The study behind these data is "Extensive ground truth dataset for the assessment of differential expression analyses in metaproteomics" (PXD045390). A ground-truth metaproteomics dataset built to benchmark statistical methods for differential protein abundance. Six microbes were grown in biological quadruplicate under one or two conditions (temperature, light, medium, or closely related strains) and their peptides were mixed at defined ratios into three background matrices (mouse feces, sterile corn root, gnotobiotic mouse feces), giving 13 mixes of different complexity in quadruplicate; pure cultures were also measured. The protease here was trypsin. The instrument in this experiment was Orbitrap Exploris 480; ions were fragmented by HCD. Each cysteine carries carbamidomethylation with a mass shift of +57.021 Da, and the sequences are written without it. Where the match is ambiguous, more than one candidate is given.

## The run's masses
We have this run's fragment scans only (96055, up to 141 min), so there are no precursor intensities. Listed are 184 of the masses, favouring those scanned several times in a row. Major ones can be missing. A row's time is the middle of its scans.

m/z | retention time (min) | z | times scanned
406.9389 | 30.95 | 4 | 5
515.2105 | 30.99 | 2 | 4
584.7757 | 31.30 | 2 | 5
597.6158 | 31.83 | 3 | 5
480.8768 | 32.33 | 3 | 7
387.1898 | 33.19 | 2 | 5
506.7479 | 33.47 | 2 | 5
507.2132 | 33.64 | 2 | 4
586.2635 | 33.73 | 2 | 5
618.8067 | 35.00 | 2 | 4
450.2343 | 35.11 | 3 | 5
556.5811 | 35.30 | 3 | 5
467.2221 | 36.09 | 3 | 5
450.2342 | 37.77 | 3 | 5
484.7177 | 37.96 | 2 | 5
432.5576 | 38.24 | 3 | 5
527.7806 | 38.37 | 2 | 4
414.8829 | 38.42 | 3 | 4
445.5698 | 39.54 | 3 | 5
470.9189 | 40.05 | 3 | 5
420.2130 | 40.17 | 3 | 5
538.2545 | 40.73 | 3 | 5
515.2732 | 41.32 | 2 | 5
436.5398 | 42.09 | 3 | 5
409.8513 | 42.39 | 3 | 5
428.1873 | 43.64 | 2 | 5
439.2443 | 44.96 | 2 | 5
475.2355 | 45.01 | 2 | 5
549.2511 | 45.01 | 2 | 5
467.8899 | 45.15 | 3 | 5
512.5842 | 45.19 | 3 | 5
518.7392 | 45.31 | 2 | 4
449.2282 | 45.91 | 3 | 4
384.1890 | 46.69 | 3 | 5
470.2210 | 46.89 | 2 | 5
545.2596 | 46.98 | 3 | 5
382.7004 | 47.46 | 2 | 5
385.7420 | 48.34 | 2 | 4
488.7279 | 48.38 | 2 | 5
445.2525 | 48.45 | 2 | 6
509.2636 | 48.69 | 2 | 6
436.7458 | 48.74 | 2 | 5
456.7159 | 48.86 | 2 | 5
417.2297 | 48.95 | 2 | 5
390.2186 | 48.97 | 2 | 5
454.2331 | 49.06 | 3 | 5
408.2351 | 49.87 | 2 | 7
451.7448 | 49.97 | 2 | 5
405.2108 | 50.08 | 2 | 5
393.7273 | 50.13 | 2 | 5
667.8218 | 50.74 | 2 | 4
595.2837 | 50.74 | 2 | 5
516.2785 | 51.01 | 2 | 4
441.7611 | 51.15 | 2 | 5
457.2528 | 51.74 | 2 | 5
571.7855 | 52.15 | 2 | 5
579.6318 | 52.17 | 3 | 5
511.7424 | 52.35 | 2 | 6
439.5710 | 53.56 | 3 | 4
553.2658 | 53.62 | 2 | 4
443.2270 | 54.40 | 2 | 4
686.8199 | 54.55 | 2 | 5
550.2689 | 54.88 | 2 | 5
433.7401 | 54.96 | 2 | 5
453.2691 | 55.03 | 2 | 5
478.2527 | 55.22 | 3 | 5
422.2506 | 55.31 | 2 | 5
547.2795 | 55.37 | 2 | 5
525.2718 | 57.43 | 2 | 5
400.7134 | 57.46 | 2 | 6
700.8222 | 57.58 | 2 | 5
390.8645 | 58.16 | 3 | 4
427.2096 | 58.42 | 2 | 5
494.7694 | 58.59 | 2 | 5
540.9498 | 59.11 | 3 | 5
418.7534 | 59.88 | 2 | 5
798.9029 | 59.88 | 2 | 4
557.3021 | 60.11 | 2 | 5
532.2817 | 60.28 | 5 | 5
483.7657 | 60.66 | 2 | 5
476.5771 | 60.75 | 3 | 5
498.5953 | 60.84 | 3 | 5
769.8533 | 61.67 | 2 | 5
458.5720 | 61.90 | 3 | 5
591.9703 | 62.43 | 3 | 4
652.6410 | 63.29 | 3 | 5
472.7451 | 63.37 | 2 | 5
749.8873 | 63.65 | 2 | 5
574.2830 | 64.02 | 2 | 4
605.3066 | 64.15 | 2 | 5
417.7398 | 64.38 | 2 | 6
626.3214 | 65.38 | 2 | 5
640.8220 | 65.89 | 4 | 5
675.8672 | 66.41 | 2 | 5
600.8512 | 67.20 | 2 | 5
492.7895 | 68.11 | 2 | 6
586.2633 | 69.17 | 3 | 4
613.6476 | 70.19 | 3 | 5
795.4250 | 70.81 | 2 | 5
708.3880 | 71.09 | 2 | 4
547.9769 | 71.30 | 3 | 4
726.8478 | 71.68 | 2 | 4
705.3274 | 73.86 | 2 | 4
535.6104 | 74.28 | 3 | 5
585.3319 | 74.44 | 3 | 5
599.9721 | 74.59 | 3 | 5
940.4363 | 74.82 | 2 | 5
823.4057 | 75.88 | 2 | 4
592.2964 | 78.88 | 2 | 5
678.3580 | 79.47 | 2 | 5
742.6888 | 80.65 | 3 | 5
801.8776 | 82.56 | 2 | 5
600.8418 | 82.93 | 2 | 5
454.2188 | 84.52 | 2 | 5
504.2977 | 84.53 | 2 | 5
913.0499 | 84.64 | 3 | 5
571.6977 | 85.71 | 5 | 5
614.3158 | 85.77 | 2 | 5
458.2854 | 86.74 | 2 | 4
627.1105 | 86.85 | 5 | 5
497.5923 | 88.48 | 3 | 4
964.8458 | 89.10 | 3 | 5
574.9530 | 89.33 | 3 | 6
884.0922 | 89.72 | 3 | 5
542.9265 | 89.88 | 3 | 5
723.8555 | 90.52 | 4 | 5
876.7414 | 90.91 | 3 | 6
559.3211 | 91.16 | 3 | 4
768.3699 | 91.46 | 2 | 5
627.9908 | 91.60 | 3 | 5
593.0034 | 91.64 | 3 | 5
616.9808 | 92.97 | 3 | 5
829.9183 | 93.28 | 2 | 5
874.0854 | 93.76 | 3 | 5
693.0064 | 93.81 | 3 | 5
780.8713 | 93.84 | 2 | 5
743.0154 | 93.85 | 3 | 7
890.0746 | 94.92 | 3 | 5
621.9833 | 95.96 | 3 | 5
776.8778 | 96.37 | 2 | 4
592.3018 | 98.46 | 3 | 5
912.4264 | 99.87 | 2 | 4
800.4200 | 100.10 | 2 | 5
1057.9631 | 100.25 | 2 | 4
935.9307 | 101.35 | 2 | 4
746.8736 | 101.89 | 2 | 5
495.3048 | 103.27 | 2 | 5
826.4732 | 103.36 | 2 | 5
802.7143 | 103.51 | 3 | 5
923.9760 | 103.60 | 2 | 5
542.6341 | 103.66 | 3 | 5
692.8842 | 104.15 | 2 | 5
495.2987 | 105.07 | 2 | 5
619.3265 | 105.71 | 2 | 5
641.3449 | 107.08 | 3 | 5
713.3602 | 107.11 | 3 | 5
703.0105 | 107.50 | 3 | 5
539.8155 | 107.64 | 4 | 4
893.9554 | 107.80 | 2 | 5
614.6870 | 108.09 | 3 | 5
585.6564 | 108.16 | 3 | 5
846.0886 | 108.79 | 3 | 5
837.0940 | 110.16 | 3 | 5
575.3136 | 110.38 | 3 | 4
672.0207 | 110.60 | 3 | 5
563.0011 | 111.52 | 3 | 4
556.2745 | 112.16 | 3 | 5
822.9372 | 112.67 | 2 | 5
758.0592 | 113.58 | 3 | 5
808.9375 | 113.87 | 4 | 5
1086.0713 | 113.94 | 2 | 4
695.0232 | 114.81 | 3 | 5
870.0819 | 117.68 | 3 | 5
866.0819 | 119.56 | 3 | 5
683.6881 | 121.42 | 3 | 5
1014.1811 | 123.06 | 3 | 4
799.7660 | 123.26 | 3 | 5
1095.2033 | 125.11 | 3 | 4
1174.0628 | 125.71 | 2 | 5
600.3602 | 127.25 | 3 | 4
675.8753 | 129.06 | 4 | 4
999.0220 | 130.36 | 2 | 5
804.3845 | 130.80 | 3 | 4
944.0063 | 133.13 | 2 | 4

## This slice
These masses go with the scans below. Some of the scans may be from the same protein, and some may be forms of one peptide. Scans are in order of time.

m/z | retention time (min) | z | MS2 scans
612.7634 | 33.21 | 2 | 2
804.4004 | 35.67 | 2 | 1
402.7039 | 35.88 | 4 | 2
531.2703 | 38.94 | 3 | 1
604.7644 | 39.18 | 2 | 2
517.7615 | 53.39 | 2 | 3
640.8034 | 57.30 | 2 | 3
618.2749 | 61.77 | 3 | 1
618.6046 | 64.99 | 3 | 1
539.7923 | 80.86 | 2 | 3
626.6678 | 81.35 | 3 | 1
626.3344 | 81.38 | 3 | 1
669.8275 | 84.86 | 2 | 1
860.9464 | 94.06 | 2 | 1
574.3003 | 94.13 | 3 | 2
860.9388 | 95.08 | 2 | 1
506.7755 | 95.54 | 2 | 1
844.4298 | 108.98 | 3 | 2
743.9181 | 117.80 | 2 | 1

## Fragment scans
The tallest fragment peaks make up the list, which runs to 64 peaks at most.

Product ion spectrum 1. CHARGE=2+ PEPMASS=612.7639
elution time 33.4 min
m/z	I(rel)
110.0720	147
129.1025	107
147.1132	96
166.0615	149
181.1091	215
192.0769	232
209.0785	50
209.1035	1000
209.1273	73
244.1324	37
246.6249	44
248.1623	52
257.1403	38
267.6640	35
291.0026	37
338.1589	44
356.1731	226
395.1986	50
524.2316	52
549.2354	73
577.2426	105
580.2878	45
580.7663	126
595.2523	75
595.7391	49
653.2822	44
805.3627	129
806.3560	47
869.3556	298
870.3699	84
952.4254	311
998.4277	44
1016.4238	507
Fragment assignments: y1 +K 147.1132, y2 +T 248.1623, y3 +M(ox) 395.1986, y4 +E 524.2316, y5 +E 653.2822, y7 +SE 869.3556, y8 +F 1016.4238, y9 2+ +H 577.2426, b2 +AH 209.1035, b3 +F 356.1731, y1-H2O 129.1025, y7-CH4SO 805.3627, y8-CH4SO 952.4254, y8-H2O 998.4277, b3-H2O 338.1589, a2 181.1091, parent-CH4SO 2+ 580.7663, immonium H 110.0720
Putative peptide: AHFSEEEM(ox)TK 0.99

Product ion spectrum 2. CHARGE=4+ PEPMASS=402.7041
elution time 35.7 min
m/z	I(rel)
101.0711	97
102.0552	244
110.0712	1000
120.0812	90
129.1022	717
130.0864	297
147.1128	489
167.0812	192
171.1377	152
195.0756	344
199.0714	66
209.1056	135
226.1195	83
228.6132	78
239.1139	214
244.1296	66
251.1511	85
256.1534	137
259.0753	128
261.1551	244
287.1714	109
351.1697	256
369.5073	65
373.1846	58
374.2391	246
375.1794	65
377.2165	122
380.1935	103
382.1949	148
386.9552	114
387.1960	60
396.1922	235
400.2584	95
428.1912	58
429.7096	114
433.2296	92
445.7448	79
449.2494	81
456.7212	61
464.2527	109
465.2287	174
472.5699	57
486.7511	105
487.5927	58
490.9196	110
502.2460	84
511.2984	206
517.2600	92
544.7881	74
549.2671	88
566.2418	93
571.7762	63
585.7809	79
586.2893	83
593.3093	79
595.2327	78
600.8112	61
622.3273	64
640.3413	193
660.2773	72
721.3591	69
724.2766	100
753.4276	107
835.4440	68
Fragment assignments: y1 +K 147.1128, y2 +N 261.1551, y3 +L 374.2391, y4 +H 511.2984, y4 2+ 256.1534, y5 +E 640.3413, y6 +I 753.4276, y6 2+ 377.2165, y7 2+ +H 445.7448, y11 3+ 449.2494, y12 3+ +D 487.5927, b7 2+ 428.1912, y1-H2O 129.1022, y1-NH3 130.0864, y2-NH3 244.1296, y5-H2O 622.3273, b2-CH4SO 199.0714, internal DTR 373.1846, internal HIE 380.1935, immonium E 102.0552, immonium H 110.0712
Putative peptide: M(ox)DTRPTHIEHLNK 0.99

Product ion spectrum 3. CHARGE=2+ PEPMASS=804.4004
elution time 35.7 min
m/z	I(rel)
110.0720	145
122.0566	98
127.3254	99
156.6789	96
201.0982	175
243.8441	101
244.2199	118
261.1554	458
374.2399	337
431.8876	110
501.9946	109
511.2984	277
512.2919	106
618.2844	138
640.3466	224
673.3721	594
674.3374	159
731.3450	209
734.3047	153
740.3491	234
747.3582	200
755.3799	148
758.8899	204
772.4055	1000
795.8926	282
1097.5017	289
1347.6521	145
The same neutral mass as scan 2, in a different charge state and at about the same time. Shared peaks include scan 2's y2, y3, y4 and y5.
Fragment assignments: y2 +NK 261.1554, y3 +L 374.2399, y4 +H 511.2984, y5 +E 640.3466, y11 2+ 673.3721, b9 1097.5017, b11 +HL 1347.6521, b11 2+ 674.3374, b12 2+ +N 731.3450, parent-CH4SO 2+ 772.4055, parent-NH3 2+ 795.8926, immonium H 110.0720
Putative peptide: M(ox)DTRPTHIEHLNK 0.99

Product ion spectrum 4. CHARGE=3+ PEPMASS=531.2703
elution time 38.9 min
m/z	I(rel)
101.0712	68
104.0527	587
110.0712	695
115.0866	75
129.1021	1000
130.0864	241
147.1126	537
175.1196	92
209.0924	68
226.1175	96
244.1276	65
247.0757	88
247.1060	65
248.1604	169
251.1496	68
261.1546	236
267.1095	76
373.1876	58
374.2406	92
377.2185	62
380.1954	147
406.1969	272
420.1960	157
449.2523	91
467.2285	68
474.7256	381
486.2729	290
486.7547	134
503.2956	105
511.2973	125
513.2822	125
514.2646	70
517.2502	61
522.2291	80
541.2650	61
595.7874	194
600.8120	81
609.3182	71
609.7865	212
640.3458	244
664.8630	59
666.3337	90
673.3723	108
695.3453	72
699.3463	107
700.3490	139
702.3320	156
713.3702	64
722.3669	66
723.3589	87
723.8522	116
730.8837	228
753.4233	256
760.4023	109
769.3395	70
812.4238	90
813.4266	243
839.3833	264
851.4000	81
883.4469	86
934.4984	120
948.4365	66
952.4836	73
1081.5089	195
Compared with scan 3, the neutral mass is about 16.00 Da lighter. Shared peaks include that scan's y2, y3, y4, y5 and y11 2+. Moved by the same mass, divided by the ion's charge: that scan's b9 to 1081.5089, b11 2+ to 666.3337, b12 2+ to 723.3589.
Fragment assignments: y1 +K 147.1126, y2 +N 261.1546, y3 +L 374.2406, y4 +H 511.2973, y5 +E 640.3458, y6 +I 753.4233, y6 2+ 377.2185, y11 2+ 673.3723, y11 3+ 449.2523, y12 2+ +D 730.8837, b2 +MD 247.0757, b6 702.3320, b7 +H 839.3833, b7 2+ 420.1960, b8 +I 952.4836, b9 +E 1081.5089, b9 2+ 541.2650, b10 2+ +H 609.7865, b11 2+ +L 666.3337, b12 2+ +N 723.3589, y1-H2O 129.1021, y1-NH3 130.0864, y2-NH3 244.1276, y11-NH3 2+ 664.8630, y12-NH3 2+ 722.3669, internal HI 251.1496, internal EH 267.1095, internal HIE 380.1954, internal HIEH 517.2502, immonium M 104.0527, immonium H 110.0712
Putative peptide: MDTRPTHIEHLNK 0.99

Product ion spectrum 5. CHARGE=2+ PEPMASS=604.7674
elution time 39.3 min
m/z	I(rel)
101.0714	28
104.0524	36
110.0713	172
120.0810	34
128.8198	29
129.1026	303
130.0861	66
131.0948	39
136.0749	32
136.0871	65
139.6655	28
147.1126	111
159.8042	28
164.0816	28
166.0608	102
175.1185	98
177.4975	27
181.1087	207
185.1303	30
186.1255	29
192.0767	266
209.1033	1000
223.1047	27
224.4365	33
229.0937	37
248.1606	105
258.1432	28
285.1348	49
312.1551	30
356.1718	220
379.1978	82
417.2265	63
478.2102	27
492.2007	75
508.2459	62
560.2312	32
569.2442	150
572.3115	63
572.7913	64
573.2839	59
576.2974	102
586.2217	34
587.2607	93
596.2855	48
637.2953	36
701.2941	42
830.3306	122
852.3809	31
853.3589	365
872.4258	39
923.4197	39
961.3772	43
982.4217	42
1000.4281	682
Compared with scan 1, the neutral mass is about 15.99 Da lighter. Recurring here: that scan's b2, b3, y1 and y2. Shifted by that mass: scan 1's y3 to 379.1978, y4 to 508.2459, y5 to 637.2953, y7 to 853.3589, y8 to 1000.4281.
Fragment assignments: y1 +K 147.1126, y2 +T 248.1606, y3 +M 379.1978, y4 +E 508.2459, y5 +E 637.2953, y7 +SE 853.3589, y8 +F 1000.4281, y9 2+ +H 569.2442, b2 +AH 209.1033, b3 +F 356.1718, b6 +SEE 701.2941, b7 +E 830.3306, b8 +M 961.3772, y1-H2O 129.1026, y1-NH3 130.0861, y8-H2O 982.4217, y8-NH3 2+ 492.2007, a2 181.1087, internal HF 285.1348, immonium M 104.0524, immonium H 110.0713, immonium F 120.0810
Putative peptide: AHFSEEEMTK 0.99

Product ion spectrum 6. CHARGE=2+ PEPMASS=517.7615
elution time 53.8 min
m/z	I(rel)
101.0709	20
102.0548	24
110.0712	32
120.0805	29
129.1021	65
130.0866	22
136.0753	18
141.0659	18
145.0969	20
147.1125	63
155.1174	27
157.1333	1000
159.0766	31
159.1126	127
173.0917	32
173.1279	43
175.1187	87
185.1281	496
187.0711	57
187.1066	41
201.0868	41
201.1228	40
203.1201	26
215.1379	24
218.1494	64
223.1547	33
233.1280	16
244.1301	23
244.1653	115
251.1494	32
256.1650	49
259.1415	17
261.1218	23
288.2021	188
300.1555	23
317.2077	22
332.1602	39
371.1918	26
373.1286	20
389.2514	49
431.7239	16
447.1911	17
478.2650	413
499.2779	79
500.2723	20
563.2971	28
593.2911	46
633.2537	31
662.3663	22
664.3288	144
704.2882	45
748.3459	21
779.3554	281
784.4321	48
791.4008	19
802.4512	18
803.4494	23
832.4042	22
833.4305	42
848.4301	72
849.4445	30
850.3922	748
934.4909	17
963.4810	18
Fragment assignments: y1 +K 147.1125, y2 +A 218.1494, y4 +PY 478.2650, y5 +D 593.2911, y6 +A 664.3288, y7 +D 779.3554, y8 +A 850.3922, y9 +L 963.4810, b2 +AL 185.1281, b3 +A 256.1650, b4 +D 371.1918, y1-H2O 129.1021, y1-NH3 130.0866, y2-NH3 201.1228, a2 157.1333, internal AD-CO 159.0766, internal AD 187.0711, internal PY-CO 233.1280, internal PY 261.1218, internal LAD 300.1555, internal PYA 332.1602, immonium Y 136.0753
Putative peptide: ALADADPYAK 0.99

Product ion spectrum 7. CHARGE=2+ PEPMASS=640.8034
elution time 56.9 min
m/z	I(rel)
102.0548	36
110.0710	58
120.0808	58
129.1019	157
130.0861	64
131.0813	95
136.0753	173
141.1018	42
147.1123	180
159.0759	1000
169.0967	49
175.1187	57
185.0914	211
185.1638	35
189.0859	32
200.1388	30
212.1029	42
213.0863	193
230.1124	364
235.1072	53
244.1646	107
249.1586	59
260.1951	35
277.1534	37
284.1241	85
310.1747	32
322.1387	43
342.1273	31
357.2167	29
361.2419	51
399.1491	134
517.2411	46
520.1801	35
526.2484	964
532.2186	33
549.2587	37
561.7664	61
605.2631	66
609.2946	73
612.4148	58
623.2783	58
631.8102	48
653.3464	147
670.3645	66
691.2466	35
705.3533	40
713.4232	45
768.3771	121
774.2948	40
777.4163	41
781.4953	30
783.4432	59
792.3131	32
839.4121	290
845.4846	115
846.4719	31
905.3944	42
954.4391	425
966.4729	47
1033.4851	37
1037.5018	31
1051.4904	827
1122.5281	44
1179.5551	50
Fragment assignments: y1 +K 147.1123, y2 +L 260.1951, y3 +T 361.2419, y5 +YE 653.3464, y6 +D 768.3771, y7 +A 839.4121, y8 +D 954.4391, y9 +P 1051.4904, y9 2+ 526.2484, y10 +A 1122.5281, y10 2+ 561.7664, y11 +G 1179.5551, b2 +TG 159.0759, b3 +A 230.1124, y1-H2O 129.1019, y1-NH3 130.0861, y9-H2O 1033.4851, y9-H2O 2+ 517.2411, b3-H2O 212.1029, a2 131.0813, internal AP-CO 141.1018, internal AP 169.0967, internal PD-CO 185.0914, internal PD 213.0863, internal APD 284.1241, internal PDAD 399.1491, immonium E 102.0548, immonium Y 136.0753
Putative peptide: TGAPDADYETLK 0.99

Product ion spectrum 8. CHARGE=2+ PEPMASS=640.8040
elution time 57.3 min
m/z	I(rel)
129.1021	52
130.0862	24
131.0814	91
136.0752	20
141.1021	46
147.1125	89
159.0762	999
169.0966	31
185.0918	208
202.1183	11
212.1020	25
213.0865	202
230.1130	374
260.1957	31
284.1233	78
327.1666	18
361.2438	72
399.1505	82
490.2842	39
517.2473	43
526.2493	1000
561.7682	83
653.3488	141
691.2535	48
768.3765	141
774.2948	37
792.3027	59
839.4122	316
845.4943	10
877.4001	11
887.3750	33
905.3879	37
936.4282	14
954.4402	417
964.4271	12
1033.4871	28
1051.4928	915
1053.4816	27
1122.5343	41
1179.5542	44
Same precursor as scan 7 and at about the same time. Shared peaks include that scan's y6, y7, y8, y9, y9 2+, y10, y10 2+ and y11.
Fragment assignments: y1 +K 147.1125, y2 +L 260.1957, y3 +T 361.2438, y4 +E 490.2842, y5 +Y 653.3488, y6 +D 768.3765, y7 +A 839.4122, y8 +D 954.4402, y9 +P 1051.4928, y9 2+ 526.2493, y10 +A 1122.5343, y10 2+ 561.7682, y11 +G 1179.5542, b2 +TG 159.0762, b3 +A 230.1130, b4 +P 327.1666, y1-H2O 129.1021, y1-NH3 130.0862, y8-H2O 936.4282, y9-H2O 1033.4871, y9-H2O 2+ 517.2473, b3-H2O 212.1020, a2 131.0814, a3 202.1183, internal AP-CO 141.1021, internal AP 169.0966, internal PD-CO 185.0918, internal PD 213.0865, internal APD 284.1233, internal PDAD 399.1505, internal PDADYE 691.2535, immonium Y 136.0752
Putative peptide: TGAPDADYETLK 0.99

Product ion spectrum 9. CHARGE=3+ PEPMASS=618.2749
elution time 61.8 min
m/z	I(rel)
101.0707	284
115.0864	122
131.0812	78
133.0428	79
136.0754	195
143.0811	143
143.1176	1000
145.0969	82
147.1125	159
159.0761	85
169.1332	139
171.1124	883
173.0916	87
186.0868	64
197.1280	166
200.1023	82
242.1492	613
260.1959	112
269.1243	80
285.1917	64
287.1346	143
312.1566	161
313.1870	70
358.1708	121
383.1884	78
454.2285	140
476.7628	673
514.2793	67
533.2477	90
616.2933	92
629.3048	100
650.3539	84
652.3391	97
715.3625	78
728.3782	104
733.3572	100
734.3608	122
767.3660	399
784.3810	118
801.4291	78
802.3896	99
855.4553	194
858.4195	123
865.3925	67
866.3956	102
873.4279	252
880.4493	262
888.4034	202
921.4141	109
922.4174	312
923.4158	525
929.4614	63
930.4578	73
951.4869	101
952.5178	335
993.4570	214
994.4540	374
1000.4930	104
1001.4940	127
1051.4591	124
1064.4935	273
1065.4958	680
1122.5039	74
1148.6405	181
Fragment assignments: y1 +K 147.1125, y4 +MHV 514.2793, y5 +D 629.3048, y6 +V 728.3782, y7 +C 888.4034, y8 +Y 1051.4591, y9 +A 1122.5039, b2 +AS 159.0761, b3 +Q 287.1346, b3-H2O 269.1243, b4-NH3 383.1884, a2 131.0812, immonium Q 101.0707, immonium C(cam) 133.0428, immonium Y 136.0754
Putative peptide: ASQINGCAYCVDMHVK 0.90
Probably mixed in: AVAAGMNPM(ox)DLK/2 at m/z 617.30, with b2 171.1124, b3 242.1492, y2 260.1959, b4 313.1870, y6 733.3572, y8 921.4141

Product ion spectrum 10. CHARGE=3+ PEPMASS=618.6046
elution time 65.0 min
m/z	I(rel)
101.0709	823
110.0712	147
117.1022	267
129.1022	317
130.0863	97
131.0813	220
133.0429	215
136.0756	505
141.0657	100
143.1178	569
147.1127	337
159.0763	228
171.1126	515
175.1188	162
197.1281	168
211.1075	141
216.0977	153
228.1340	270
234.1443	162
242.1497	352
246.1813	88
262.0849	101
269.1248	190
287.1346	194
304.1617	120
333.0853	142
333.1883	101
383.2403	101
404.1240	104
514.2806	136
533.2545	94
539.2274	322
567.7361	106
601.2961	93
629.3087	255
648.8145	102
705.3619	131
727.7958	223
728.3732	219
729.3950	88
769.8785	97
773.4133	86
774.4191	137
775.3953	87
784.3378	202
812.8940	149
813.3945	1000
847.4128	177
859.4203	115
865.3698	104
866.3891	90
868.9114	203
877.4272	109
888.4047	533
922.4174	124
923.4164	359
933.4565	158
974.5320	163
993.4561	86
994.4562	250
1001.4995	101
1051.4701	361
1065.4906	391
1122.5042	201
Compared with scan 9, this peptide measures about 0.99 Da heavier. Shared peaks include scan 9's b3, y1, y4, y5, y6, y7, y8 and y9.
Fragment assignments: y1 +K 147.1127, y2 +V 246.1813, y3 +H 383.2403, y4 +M 514.2806, y5 +D 629.3087, y6 +V 728.3732, y7 +C 888.4047, y8 +Y 1051.4701, y9 +A 1122.5042, y12 2+ +N(deam)GC 727.7958, y13 2+ +I 784.3378, b2 +AS 159.0763, b3 +Q 287.1346, y1-H2O 129.1022, y1-NH3 130.0863, b2-H2O 141.0657, b3-H2O 269.1248, a2 131.0813, internal N(deam)GC 333.0853, internal N(deam)GCA 404.1240, immonium Q 101.0709, immonium H 110.0712, immonium C(cam) 133.0429, immonium Y 136.0756
Putative peptide: ASQIN(deam)GCAYCVDMHVK 0.90

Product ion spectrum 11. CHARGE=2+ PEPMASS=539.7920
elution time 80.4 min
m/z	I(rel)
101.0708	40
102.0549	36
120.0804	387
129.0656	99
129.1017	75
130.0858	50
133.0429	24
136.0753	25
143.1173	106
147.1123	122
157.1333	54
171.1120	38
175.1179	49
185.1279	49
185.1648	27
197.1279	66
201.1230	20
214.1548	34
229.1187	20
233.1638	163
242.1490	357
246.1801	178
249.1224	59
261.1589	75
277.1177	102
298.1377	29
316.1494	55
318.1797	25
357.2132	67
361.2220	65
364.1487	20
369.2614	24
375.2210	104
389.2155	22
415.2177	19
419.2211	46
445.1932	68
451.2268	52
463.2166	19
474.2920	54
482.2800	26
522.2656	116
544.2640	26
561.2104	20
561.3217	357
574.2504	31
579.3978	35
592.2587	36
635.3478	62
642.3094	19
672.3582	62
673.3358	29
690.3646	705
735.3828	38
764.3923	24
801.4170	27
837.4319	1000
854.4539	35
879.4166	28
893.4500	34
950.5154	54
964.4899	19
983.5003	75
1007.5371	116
Fragment assignments: y1 +K 147.1123, y2 +V 246.1801, y3 +E 375.2210, y4 +V 474.2920, y5 +S 561.3217, y6 +E 690.3646, y7 +F 837.4319, y7 2+ 419.2211, y8 +L 950.5154, y9 +G 1007.5371, b2 +AG 129.0656, b3 +L 242.1490, b4 +F 389.2155, y1-H2O 129.1017, y1-NH3 130.0858, y3-H2O 357.2132, y6-H2O 672.3582, y6-NH3 673.3358, a2 101.0708, a3 214.1548, a4 361.2220, internal GL-CO 143.1173, internal GL 171.1120, internal VE-CO 201.1230, internal VE 229.1187, internal LF-CO 233.1638, internal FE-CO 249.1224, internal LF 261.1589, internal FE 277.1177, internal ESV-H2O 298.1377, internal ESV 316.1494, internal GLF 318.1797, internal FES 364.1487, internal SVEV 415.2177, internal ESVE 445.1932, internal FESV 463.2166, immonium E 102.0549, immonium F 120.0804
Putative peptide: AGLFESVEVK 0.99

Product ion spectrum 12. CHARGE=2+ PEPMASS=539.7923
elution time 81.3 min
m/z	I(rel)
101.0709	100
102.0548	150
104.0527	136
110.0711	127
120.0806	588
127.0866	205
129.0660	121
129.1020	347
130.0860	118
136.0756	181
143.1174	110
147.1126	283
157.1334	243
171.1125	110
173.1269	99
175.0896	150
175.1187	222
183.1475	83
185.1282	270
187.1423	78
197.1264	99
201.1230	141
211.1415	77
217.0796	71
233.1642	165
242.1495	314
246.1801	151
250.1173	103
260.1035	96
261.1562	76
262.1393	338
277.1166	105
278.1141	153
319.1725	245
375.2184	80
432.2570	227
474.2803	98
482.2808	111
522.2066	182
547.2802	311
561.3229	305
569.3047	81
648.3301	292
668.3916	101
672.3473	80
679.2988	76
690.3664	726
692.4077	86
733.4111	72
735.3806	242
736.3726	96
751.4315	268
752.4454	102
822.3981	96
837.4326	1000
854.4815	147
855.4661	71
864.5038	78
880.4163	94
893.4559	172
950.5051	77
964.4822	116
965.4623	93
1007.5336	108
Same precursor as scan 11. Recurring here: that scan's y1, y2, y3, y5, y6, y7, y8 and y9.
Fragment assignments: y1 +K 147.1126, y2 +V 246.1801, y3 +E 375.2184, y5 +SV 561.3229, y6 +E 690.3664, y7 +F 837.4326, y8 +L 950.5051, y9 +G 1007.5336, b2 +AG 129.0660, b3 +L 242.1495, y1-H2O 129.1020, y1-NH3 130.0860, y6-H2O 672.3473, a2 101.0709, immonium E 102.0548, immonium F 120.0806
Putative peptide: AGLFESVEVK 0.98

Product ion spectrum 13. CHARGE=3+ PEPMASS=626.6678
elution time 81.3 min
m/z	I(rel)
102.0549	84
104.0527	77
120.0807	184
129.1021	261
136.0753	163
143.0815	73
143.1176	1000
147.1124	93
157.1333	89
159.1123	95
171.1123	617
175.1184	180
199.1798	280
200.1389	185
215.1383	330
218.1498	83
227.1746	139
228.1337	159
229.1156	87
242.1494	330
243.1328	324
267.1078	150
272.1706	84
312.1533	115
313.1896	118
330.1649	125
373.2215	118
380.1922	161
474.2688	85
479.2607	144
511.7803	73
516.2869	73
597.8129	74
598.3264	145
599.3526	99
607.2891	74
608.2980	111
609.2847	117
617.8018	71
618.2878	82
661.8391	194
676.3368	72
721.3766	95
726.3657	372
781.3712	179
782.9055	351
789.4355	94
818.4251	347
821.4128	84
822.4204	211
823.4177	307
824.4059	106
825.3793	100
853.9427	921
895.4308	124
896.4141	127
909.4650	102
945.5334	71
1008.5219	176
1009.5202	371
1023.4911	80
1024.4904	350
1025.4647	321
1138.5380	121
Fragment assignments: y1 +R 175.1184, y9 2+ 516.2869, y10 2+ +Y 597.8129, y11 2+ +Q 661.8391, y12 2+ +E 726.3657, y13 2+ +L 782.9055, y14 2+ +A 818.4251, y15 2+ +A 853.9427, b2 +AV 171.1123, b3 +A 242.1494, b4 +A 313.1896, a2 143.1176, immonium E 102.0549, immonium Y 136.0753
Putative peptide: AVAALEQYVQSSGLERR as its M+1 isotope 0.99

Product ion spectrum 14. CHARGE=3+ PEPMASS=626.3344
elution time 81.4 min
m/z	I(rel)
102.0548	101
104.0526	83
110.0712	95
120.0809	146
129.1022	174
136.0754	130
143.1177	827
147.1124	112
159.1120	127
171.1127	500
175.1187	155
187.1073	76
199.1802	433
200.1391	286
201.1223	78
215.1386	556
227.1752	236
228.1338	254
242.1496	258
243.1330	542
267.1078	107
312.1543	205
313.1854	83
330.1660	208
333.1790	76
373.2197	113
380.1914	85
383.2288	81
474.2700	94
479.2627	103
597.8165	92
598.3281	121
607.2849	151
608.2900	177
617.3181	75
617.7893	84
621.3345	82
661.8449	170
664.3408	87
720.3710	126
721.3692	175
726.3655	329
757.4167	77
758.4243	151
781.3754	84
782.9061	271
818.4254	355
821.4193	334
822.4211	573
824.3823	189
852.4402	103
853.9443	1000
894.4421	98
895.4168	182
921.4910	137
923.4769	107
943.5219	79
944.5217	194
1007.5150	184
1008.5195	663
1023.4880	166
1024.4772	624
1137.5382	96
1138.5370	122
Fragment assignments: y1 +R 175.1187, y10 2+ 597.8165, y11 2+ +Q 661.8449, y12 2+ +E 726.3655, y13 2+ +L 782.9061, y14 2+ +A 818.4254, y15 2+ +A 853.9443, b2 +AV 171.1127, b3 +A 242.1496, b4 +A 313.1854, a2 143.1177, immonium E 102.0548, immonium Y 136.0754
Putative peptide: AVAALEQYVQSSGLERR 0.90
Probably mixed in: LESVTLDM(ox)LGR/2 at m/z 625.32, with b2 243.1330, b3 330.1660, y5 607.2849, y6 720.3710, y7 821.4193, y9 1007.5150

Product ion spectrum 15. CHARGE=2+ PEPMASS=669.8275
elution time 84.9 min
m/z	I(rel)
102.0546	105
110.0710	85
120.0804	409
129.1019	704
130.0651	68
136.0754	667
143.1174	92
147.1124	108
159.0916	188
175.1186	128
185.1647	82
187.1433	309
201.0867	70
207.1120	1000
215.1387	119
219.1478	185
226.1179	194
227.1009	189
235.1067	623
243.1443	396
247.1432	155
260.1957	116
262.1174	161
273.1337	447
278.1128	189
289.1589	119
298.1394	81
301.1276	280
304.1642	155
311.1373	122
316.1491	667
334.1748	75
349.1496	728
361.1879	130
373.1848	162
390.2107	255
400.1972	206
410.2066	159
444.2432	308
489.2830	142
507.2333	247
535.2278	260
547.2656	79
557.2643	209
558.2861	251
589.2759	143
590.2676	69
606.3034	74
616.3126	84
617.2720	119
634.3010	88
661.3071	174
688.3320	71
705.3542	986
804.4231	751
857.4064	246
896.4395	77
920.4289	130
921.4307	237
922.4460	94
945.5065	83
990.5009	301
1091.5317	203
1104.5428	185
Fragment assignments: y3 +PEA 316.1491, y4 +K 444.2432, y5 +N 558.2861, y6 +F 705.3542, y7 +V 804.4231, y8 +W 990.5009, y9 +N 1104.5428, b2 +AY 235.1067, b3 +N 349.1496, b4 +W 535.2278, b5 +V 634.3010, y2-H2O 201.0867, y3-H2O 298.1394, y6-NH3 688.3320, b5-NH3 617.2720, a2 207.1120, a4 507.2333, a5 606.3034, parent-NH3 2+ 661.3071, internal VF-CO 219.1478, internal PE 227.1009, internal NK 243.1443, internal VF 247.1432, internal FN 262.1174, internal NW-CO 273.1337, internal YN 278.1128, internal NW 301.1276, internal VFN 361.1879, internal FNK 390.2107, internal NWV 400.1972, internal VFNK 489.2830, internal NWVF 547.2656, immonium E 102.0546, immonium F 120.0804, immonium Y 136.0754, immonium W 159.0916
Putative peptide: AYNWVFNKPEA 0.99

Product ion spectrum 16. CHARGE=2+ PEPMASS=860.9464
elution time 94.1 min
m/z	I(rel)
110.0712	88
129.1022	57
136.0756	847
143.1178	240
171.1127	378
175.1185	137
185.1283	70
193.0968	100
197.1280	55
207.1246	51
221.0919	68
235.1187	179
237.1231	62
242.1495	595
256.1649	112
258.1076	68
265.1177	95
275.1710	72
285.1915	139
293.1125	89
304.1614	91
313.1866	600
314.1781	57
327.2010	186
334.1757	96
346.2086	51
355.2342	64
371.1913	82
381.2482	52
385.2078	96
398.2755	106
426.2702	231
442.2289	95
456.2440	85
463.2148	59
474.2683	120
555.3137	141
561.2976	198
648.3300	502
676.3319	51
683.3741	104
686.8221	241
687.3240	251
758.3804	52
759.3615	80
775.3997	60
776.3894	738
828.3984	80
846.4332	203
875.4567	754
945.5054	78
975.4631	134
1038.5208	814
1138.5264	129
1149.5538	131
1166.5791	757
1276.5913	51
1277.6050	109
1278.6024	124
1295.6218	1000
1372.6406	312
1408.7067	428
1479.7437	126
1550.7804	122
Relative to scan 14, the neutral mass is about 156.10 Da lighter. Shared peaks include scan 14's b2, b3, b4 and y1.
Fragment assignments: y1 +R 175.1185, y2 +E 304.1614, y4 +GL 474.2683, y5 +S 561.2976, y6 +S 648.3300, y7 +Q 776.3894, y8 +V 875.4567, y9 +Y 1038.5208, y10 +Q 1166.5791, y11 +E 1295.6218, y12 +L 1408.7067, y13 +A 1479.7437, y14 +A 1550.7804, b2 +AV 171.1127, b3 +A 242.1495, b4 +A 313.1866, b5 +L 426.2702, b6 +E 555.3137, b7 +Q 683.3741, b8 +Y 846.4332, b9 +V 945.5054, y7-H2O 758.3804, y7-NH3 759.3615, y10-NH3 1149.5538, y11-H2O 1277.6050, y11-NH3 1278.6024, a2 143.1178, a4 285.1915, a5 398.2755, internal AL 185.1283, internal AAL 256.1649, internal EQ 258.1076, internal VAAL 355.2342, internal LEQ 371.1913, internal AALE 385.2078, internal ALEQ 442.2289, immonium Y 136.0756
Putative peptide: AVAALEQYVQSSGLER 0.99

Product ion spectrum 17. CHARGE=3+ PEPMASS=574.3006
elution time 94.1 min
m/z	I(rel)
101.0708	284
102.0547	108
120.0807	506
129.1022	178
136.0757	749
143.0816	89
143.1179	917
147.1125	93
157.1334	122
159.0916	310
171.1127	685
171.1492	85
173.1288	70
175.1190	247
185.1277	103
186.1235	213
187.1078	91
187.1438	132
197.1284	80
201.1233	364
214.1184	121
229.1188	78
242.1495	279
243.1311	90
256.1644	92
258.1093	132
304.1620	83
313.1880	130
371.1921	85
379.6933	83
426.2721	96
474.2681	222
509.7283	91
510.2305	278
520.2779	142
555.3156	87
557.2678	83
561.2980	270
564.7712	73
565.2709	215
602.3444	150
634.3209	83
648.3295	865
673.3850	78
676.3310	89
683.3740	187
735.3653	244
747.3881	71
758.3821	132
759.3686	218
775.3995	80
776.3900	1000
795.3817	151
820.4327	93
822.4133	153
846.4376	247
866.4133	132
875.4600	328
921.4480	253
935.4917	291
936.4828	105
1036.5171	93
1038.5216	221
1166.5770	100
Same neutral mass as scan 16, in a different charge state and at about the same time. Recurring here: scan 16's y2, y4, y5, y6, y7, y8, y9 and y10.
Fragment assignments: y1 +R 175.1190, y2 +E 304.1620, y4 +GL 474.2681, y5 +S 561.2980, y6 +S 648.3295, y7 +Q 776.3900, y8 +V 875.4600, y9 +Y 1038.5216, y10 +Q 1166.5770, b2 +AV 171.1127, b3 +A 242.1495, b4 +A 313.1880, b5 +L 426.2721, b6 +E 555.3156, b7 +Q 683.3740, b8 +Y 846.4376, y7-H2O 758.3821, y7-NH3 759.3686, y7-H2O 2+ 379.6933, a2 143.1179, internal AA 143.0816, internal AL-CO 157.1334, internal AL 185.1277, internal AAL 256.1644, internal EQ 258.1093, internal LEQ 371.1921, immonium Q 101.0708, immonium E 102.0547, immonium Y 136.0757
Putative peptide: AVAALEQYVQSSGLER 0.99

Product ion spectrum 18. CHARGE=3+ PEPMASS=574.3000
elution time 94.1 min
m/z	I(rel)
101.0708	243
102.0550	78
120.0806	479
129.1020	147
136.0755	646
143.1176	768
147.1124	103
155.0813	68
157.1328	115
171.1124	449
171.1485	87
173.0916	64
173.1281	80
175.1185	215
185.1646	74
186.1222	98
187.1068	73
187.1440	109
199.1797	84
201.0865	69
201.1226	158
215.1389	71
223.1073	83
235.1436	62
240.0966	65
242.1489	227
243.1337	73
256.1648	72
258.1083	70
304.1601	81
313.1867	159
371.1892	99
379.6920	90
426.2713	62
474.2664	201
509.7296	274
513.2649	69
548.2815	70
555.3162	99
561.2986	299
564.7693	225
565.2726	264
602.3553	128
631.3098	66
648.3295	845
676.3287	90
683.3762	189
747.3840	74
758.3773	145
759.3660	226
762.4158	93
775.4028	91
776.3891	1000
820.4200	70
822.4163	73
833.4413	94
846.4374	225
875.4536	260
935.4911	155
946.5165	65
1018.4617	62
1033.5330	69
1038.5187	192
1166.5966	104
The same neutral mass as scan 16, at another charge and at about the same time. Shared peaks include scan 16's y1, y2, y4, y5, y6, y7, y8 and y9.
Fragment assignments: y1 +R 175.1185, y2 +E 304.1601, y4 +GL 474.2664, y5 +S 561.2986, y6 +S 648.3295, y7 +Q 776.3891, y8 +V 875.4536, y9 +Y 1038.5187, b2 +AV 171.1124, b3 +A 242.1489, b4 +A 313.1867, b5 +L 426.2713, b6 +E 555.3162, b7 +Q 683.3762, b8 +Y 846.4374, y6-NH3 631.3098, y7-H2O 758.3773, y7-NH3 759.3660, y7-H2O 2+ 379.6920, a2 143.1176, internal LE-CO 215.1389, internal EQ-H2O 240.0966, internal LE 243.1337, internal AAL 256.1648, internal EQ 258.1083, internal LEQ 371.1892, immonium Q 101.0708, immonium E 102.0550, immonium Y 136.0755
Putative peptide: AVAALEQYVQSSGLER 0.99

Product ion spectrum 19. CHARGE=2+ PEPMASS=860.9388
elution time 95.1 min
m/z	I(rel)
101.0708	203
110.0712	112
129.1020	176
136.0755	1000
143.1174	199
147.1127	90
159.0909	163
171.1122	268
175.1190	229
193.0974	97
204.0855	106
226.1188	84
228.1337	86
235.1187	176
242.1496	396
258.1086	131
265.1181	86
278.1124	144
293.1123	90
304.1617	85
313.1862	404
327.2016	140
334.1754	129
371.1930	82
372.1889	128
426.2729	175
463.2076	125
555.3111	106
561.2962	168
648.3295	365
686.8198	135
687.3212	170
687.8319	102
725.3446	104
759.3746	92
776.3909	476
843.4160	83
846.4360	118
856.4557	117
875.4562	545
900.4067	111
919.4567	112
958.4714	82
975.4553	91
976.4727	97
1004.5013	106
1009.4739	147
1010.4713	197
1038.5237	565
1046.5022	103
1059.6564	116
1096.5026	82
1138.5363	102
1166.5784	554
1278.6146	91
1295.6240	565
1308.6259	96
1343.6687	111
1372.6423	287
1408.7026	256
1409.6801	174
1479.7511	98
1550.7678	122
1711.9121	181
Same neutral mass as scan 18, in a different charge state. Shared peaks include that scan's b8, y1, y2, y5, y6, y7, y8 and y9.
Fragment assignments: y1 +R 175.1190, y2 +E 304.1617, y5 +SGL 561.2962, y6 +S 648.3295, y7 +Q 776.3909, y8 +V 875.4562, y9 +Y 1038.5237, y10 +Q 1166.5784, y11 +E 1295.6240, y12 +L 1408.7026, y13 +A 1479.7511, y14 +A 1550.7678, b2 +AV 171.1122, b3 +A 242.1496, b4 +A 313.1862, b5 +L 426.2729, b6 +E 555.3111, b8 +QY 846.4360, a2 143.1174, internal VQ 228.1337, internal EQ 258.1086, internal LEQ 371.1930, immonium Q 101.0708, immonium Y 136.0755
Putative peptide: AVAALEQYVQSSGLER 0.90

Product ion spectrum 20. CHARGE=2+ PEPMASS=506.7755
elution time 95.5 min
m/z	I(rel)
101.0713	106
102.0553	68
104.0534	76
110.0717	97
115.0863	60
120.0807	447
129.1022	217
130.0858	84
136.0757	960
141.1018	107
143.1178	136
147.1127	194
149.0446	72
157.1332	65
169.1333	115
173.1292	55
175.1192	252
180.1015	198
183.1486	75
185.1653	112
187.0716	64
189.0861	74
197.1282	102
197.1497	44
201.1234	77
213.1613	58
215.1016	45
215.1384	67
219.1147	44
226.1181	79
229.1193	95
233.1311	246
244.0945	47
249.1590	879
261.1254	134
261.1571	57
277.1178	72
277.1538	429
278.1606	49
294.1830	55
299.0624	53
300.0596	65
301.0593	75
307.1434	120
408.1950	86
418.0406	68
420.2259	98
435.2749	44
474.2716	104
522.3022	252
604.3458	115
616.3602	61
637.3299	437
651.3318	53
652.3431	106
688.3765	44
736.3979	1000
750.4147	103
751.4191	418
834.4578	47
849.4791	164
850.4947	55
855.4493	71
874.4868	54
Fragment assignments: y1 +K 147.1127, y2 +C 307.1434, y3 +L 420.2259, y5 +AL 604.3458, y6 +F 751.4191, b2 +M(ox)L 261.1254, b3 +F 408.1950, y1-H2O 129.1022, y1-NH3 130.0858, b2-CH4SO 197.1282, a2 233.1311, parent-CH4SO 2+ 474.2716, immonium M 104.0534, immonium F 120.0807
Putative peptide: M(ox)LFALLCK as its M+1 isotope 0.85

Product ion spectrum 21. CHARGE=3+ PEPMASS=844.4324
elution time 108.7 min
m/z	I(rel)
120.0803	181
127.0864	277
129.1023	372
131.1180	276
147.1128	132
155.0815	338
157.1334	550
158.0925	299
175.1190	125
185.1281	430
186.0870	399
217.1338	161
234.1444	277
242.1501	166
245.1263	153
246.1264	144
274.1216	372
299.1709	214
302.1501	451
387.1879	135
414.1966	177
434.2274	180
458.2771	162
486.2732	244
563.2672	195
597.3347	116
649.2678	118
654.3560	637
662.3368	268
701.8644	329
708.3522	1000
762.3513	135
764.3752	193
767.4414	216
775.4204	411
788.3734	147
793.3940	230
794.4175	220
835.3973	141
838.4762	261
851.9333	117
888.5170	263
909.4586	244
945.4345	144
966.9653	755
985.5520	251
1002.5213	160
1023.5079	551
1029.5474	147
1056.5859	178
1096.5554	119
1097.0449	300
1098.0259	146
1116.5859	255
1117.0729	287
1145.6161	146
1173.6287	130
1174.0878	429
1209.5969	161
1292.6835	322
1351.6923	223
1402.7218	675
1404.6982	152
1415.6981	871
Fragment assignments: y1 +K 147.1128, y2 +S 234.1444, y4 +AE 434.2274, y5 +E 563.2672, y6 +V 662.3368, y7 +I 775.4204, y8 +I 888.5170, y13 1402.7218, y13 2+ 701.8644, y15 2+ +GK 794.4175, y16 2+ +D 851.9333, y17 2+ +D 909.4586, y18 2+ +D 966.9653, y19 2+ +L 1023.5079, y20 2+ +F 1097.0449, y22 2+ +GP 1174.0878, y23 2+ +A 1209.5969, b2 +IA 185.1281, b3 +G 242.1501, b5 +PF 486.2732, y1-H2O 129.1023, a2 157.1334, a5 458.2771, internal GPF 302.1501, immonium F 120.0803
Putative peptide: IAGPFLDDDGKPCGSLIIVEAESK 0.99
Probably mixed in: LCPDM(ox)AFAIGPLPDR/2 at m/z 844.91, with y1 175.1190, b2 274.1216, y5 597.3347, y6 654.3560, y7 767.4414, y8 838.4762, y9 985.5520, y10 1056.5859, y13 1415.6981

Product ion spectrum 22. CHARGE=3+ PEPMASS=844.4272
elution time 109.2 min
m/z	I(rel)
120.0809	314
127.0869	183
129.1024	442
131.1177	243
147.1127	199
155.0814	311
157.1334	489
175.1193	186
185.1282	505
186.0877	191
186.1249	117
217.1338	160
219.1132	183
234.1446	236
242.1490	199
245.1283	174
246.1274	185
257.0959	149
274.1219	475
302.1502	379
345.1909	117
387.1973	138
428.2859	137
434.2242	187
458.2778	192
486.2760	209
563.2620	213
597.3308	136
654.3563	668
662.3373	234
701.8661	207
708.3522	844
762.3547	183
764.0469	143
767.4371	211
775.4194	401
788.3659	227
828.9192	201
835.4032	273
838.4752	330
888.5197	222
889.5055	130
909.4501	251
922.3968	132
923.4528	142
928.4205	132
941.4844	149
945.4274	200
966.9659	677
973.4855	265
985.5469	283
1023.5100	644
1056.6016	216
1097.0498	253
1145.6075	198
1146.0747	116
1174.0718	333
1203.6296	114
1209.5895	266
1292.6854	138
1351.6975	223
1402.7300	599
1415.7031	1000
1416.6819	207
Same precursor as scan 21 and at about the same time. The peaks in common include that scan's y13, y13 2+, y17 2+, y18 2+, y19 2+, y20 2+, y22 2+ and y23 2+.
Fragment assignments: y1 +K 147.1127, y2 +S 234.1446, y4 +AE 434.2242, y5 +E 563.2620, y6 +V 662.3373, y7 +I 775.4194, y8 +I 888.5197, y13 1402.7300, y13 2+ 701.8661, y17 2+ 909.4501, y18 2+ +D 966.9659, y19 2+ +L 1023.5100, y20 2+ +F 1097.0498, y21 3+ +P 764.0469, y22 2+ +G 1174.0718, y23 2+ +A 1209.5895, b2 +IA 185.1282, b3 +G 242.1490, b5 +PF 486.2760, y1-H2O 129.1024, a2 157.1334, a5 458.2778, internal GPF 302.1502, immonium F 120.0809
Putative peptide: IAGPFLDDDGKPCGSLIIVEAESK 0.99
Probably mixed in: LCPDM(ox)AFAIGPLPDR/2 at m/z 844.91, with y1 175.1193, b2 274.1219, y3 387.1973, y5 597.3308, y6 654.3563, y7 767.4371, y8 838.4752, y9 985.5469, y13 1415.7031

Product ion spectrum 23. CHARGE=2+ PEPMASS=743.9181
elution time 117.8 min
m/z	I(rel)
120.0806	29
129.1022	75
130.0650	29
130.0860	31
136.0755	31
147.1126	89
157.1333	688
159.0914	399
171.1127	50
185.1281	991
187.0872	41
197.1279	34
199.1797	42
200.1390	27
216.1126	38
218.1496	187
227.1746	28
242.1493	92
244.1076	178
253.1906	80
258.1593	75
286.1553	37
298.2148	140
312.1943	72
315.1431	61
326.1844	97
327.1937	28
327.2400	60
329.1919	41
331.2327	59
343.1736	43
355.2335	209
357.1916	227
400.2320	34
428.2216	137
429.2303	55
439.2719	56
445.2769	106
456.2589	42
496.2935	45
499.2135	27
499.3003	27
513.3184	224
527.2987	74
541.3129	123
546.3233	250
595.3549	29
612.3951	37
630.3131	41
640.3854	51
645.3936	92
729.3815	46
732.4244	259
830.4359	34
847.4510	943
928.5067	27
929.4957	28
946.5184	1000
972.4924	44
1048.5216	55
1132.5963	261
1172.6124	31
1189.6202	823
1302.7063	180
Fragment assignments: y1 +K 147.1126, y2 +A 218.1496, y3 +I 331.2327, y4 +N 445.2769, y5 +T 546.3233, y6 +V 645.3936, y7 +S 732.4244, y8 +D 847.4510, y9 +V 946.5184, y10 +W 1132.5963, y11 +G 1189.6202, y12 +L 1302.7063, b2 +AL 185.1281, b3 +L 298.2148, b4 +G 355.2335, b5 +W 541.3129, b6 +V 640.3854, y1-H2O 129.1022, y1-NH3 130.0860, y2-H2O 200.1390, y9-H2O 928.5067, y9-NH3 929.4957, a2 157.1333, a4 327.2400, a5 513.3184, internal LG 171.1127, internal LL-CO 199.1797, internal GW-CO 216.1126, internal LL 227.1746, internal GW 244.1076, internal WV-CO 258.1593, internal WV 286.1553, internal GWV 343.1736, internal LGW 357.1916, internal LGWV 456.2589, immonium W 159.0914
Putative peptide: ALLGWVDSVTNIAK 0.99

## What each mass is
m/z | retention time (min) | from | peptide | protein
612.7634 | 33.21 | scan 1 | AHFSEEEM(ox)TK | Carboxymuconolactone decarboxylase-like domain-containing protein (Q1MLT1)
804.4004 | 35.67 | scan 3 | M(ox)DTRPTHIEHLNK | YCII-related domain-containing protein (Q1MAR0)
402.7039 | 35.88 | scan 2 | M(ox)DTRPTHIEHLNK | YCII-related domain-containing protein (Q1MAR0)
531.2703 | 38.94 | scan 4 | MDTRPTHIEHLNK | YCII-related domain-containing protein (Q1MAR0)
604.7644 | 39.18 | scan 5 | AHFSEEEMTK | Carboxymuconolactone decarboxylase-like domain-containing protein (Q1MLT1)
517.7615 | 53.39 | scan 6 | ALADADPYAK | YCII-related domain-containing protein (Q1MAR0)
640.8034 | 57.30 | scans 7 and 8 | TGAPDADYETLK | Carboxymuconolactone decarboxylase-like domain-containing protein (Q1MLT1)
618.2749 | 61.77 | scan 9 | ASQINGCAYCVDMHVK | Carboxymuconolactone decarboxylase-like domain-containing protein (Q1MLT1)
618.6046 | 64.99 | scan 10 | ASQIN(deam)GCAYCVDMHVK | Carboxymuconolactone decarboxylase-like domain-containing protein (Q1MLT1)
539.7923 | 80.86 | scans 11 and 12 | AGLFESVEVK | YCII-related domain-containing protein (Q1MAR0)
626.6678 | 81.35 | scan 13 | AVAALEQYVQSSGLERR as its M+1 isotope | Carboxymuconolactone decarboxylase-like domain-containing protein (Q1MLT1)
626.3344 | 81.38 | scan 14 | AVAALEQYVQSSGLERR | Carboxymuconolactone decarboxylase-like domain-containing protein (Q1MLT1)
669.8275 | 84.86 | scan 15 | AYNWVFNKPEA | YCII-related domain-containing protein (Q1MAR0)
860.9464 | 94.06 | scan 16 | AVAALEQYVQSSGLER | Carboxymuconolactone decarboxylase-like domain-containing protein (Q1MLT1)
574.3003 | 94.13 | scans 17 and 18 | AVAALEQYVQSSGLER | Carboxymuconolactone decarboxylase-like domain-containing protein (Q1MLT1)
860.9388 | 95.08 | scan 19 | AVAALEQYVQSSGLER | Carboxymuconolactone decarboxylase-like domain-containing protein (Q1MLT1)
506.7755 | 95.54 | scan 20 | M(ox)LFALLCK as its M+1 isotope | YCII-related domain-containing protein (Q1MAR0)
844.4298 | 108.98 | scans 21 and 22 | IAGPFLDDDGKPCGSLIIVEAESK | YCII-related domain-containing protein (Q1MAR0)
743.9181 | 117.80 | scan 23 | ALLGWVDSVTNIAK | Carboxymuconolactone decarboxylase-like domain-containing protein (Q1MLT1)

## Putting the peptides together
- Scans 1, 5, 7, 8, 9, 10, 13, 14, 16, 17, 18, 19 and 23: 6 peptides of Carboxymuconolactone decarboxylase-like domain-containing protein (RL0579, Q1MLT1, Rhizobium johnstonii). These scans cover residues 17-33, 42-57 and 87-122 of its 153 residues.
- Scans 2, 3, 4, 6, 11, 12, 15, 20, 21 and 22: 6 peptides of YCII-related domain-containing protein (RL4492, Q1MAR0, Rhizobium johnstonii). These scans cover residues 1-8, 18-30, 39-62 and 67-97 of its 97 residues.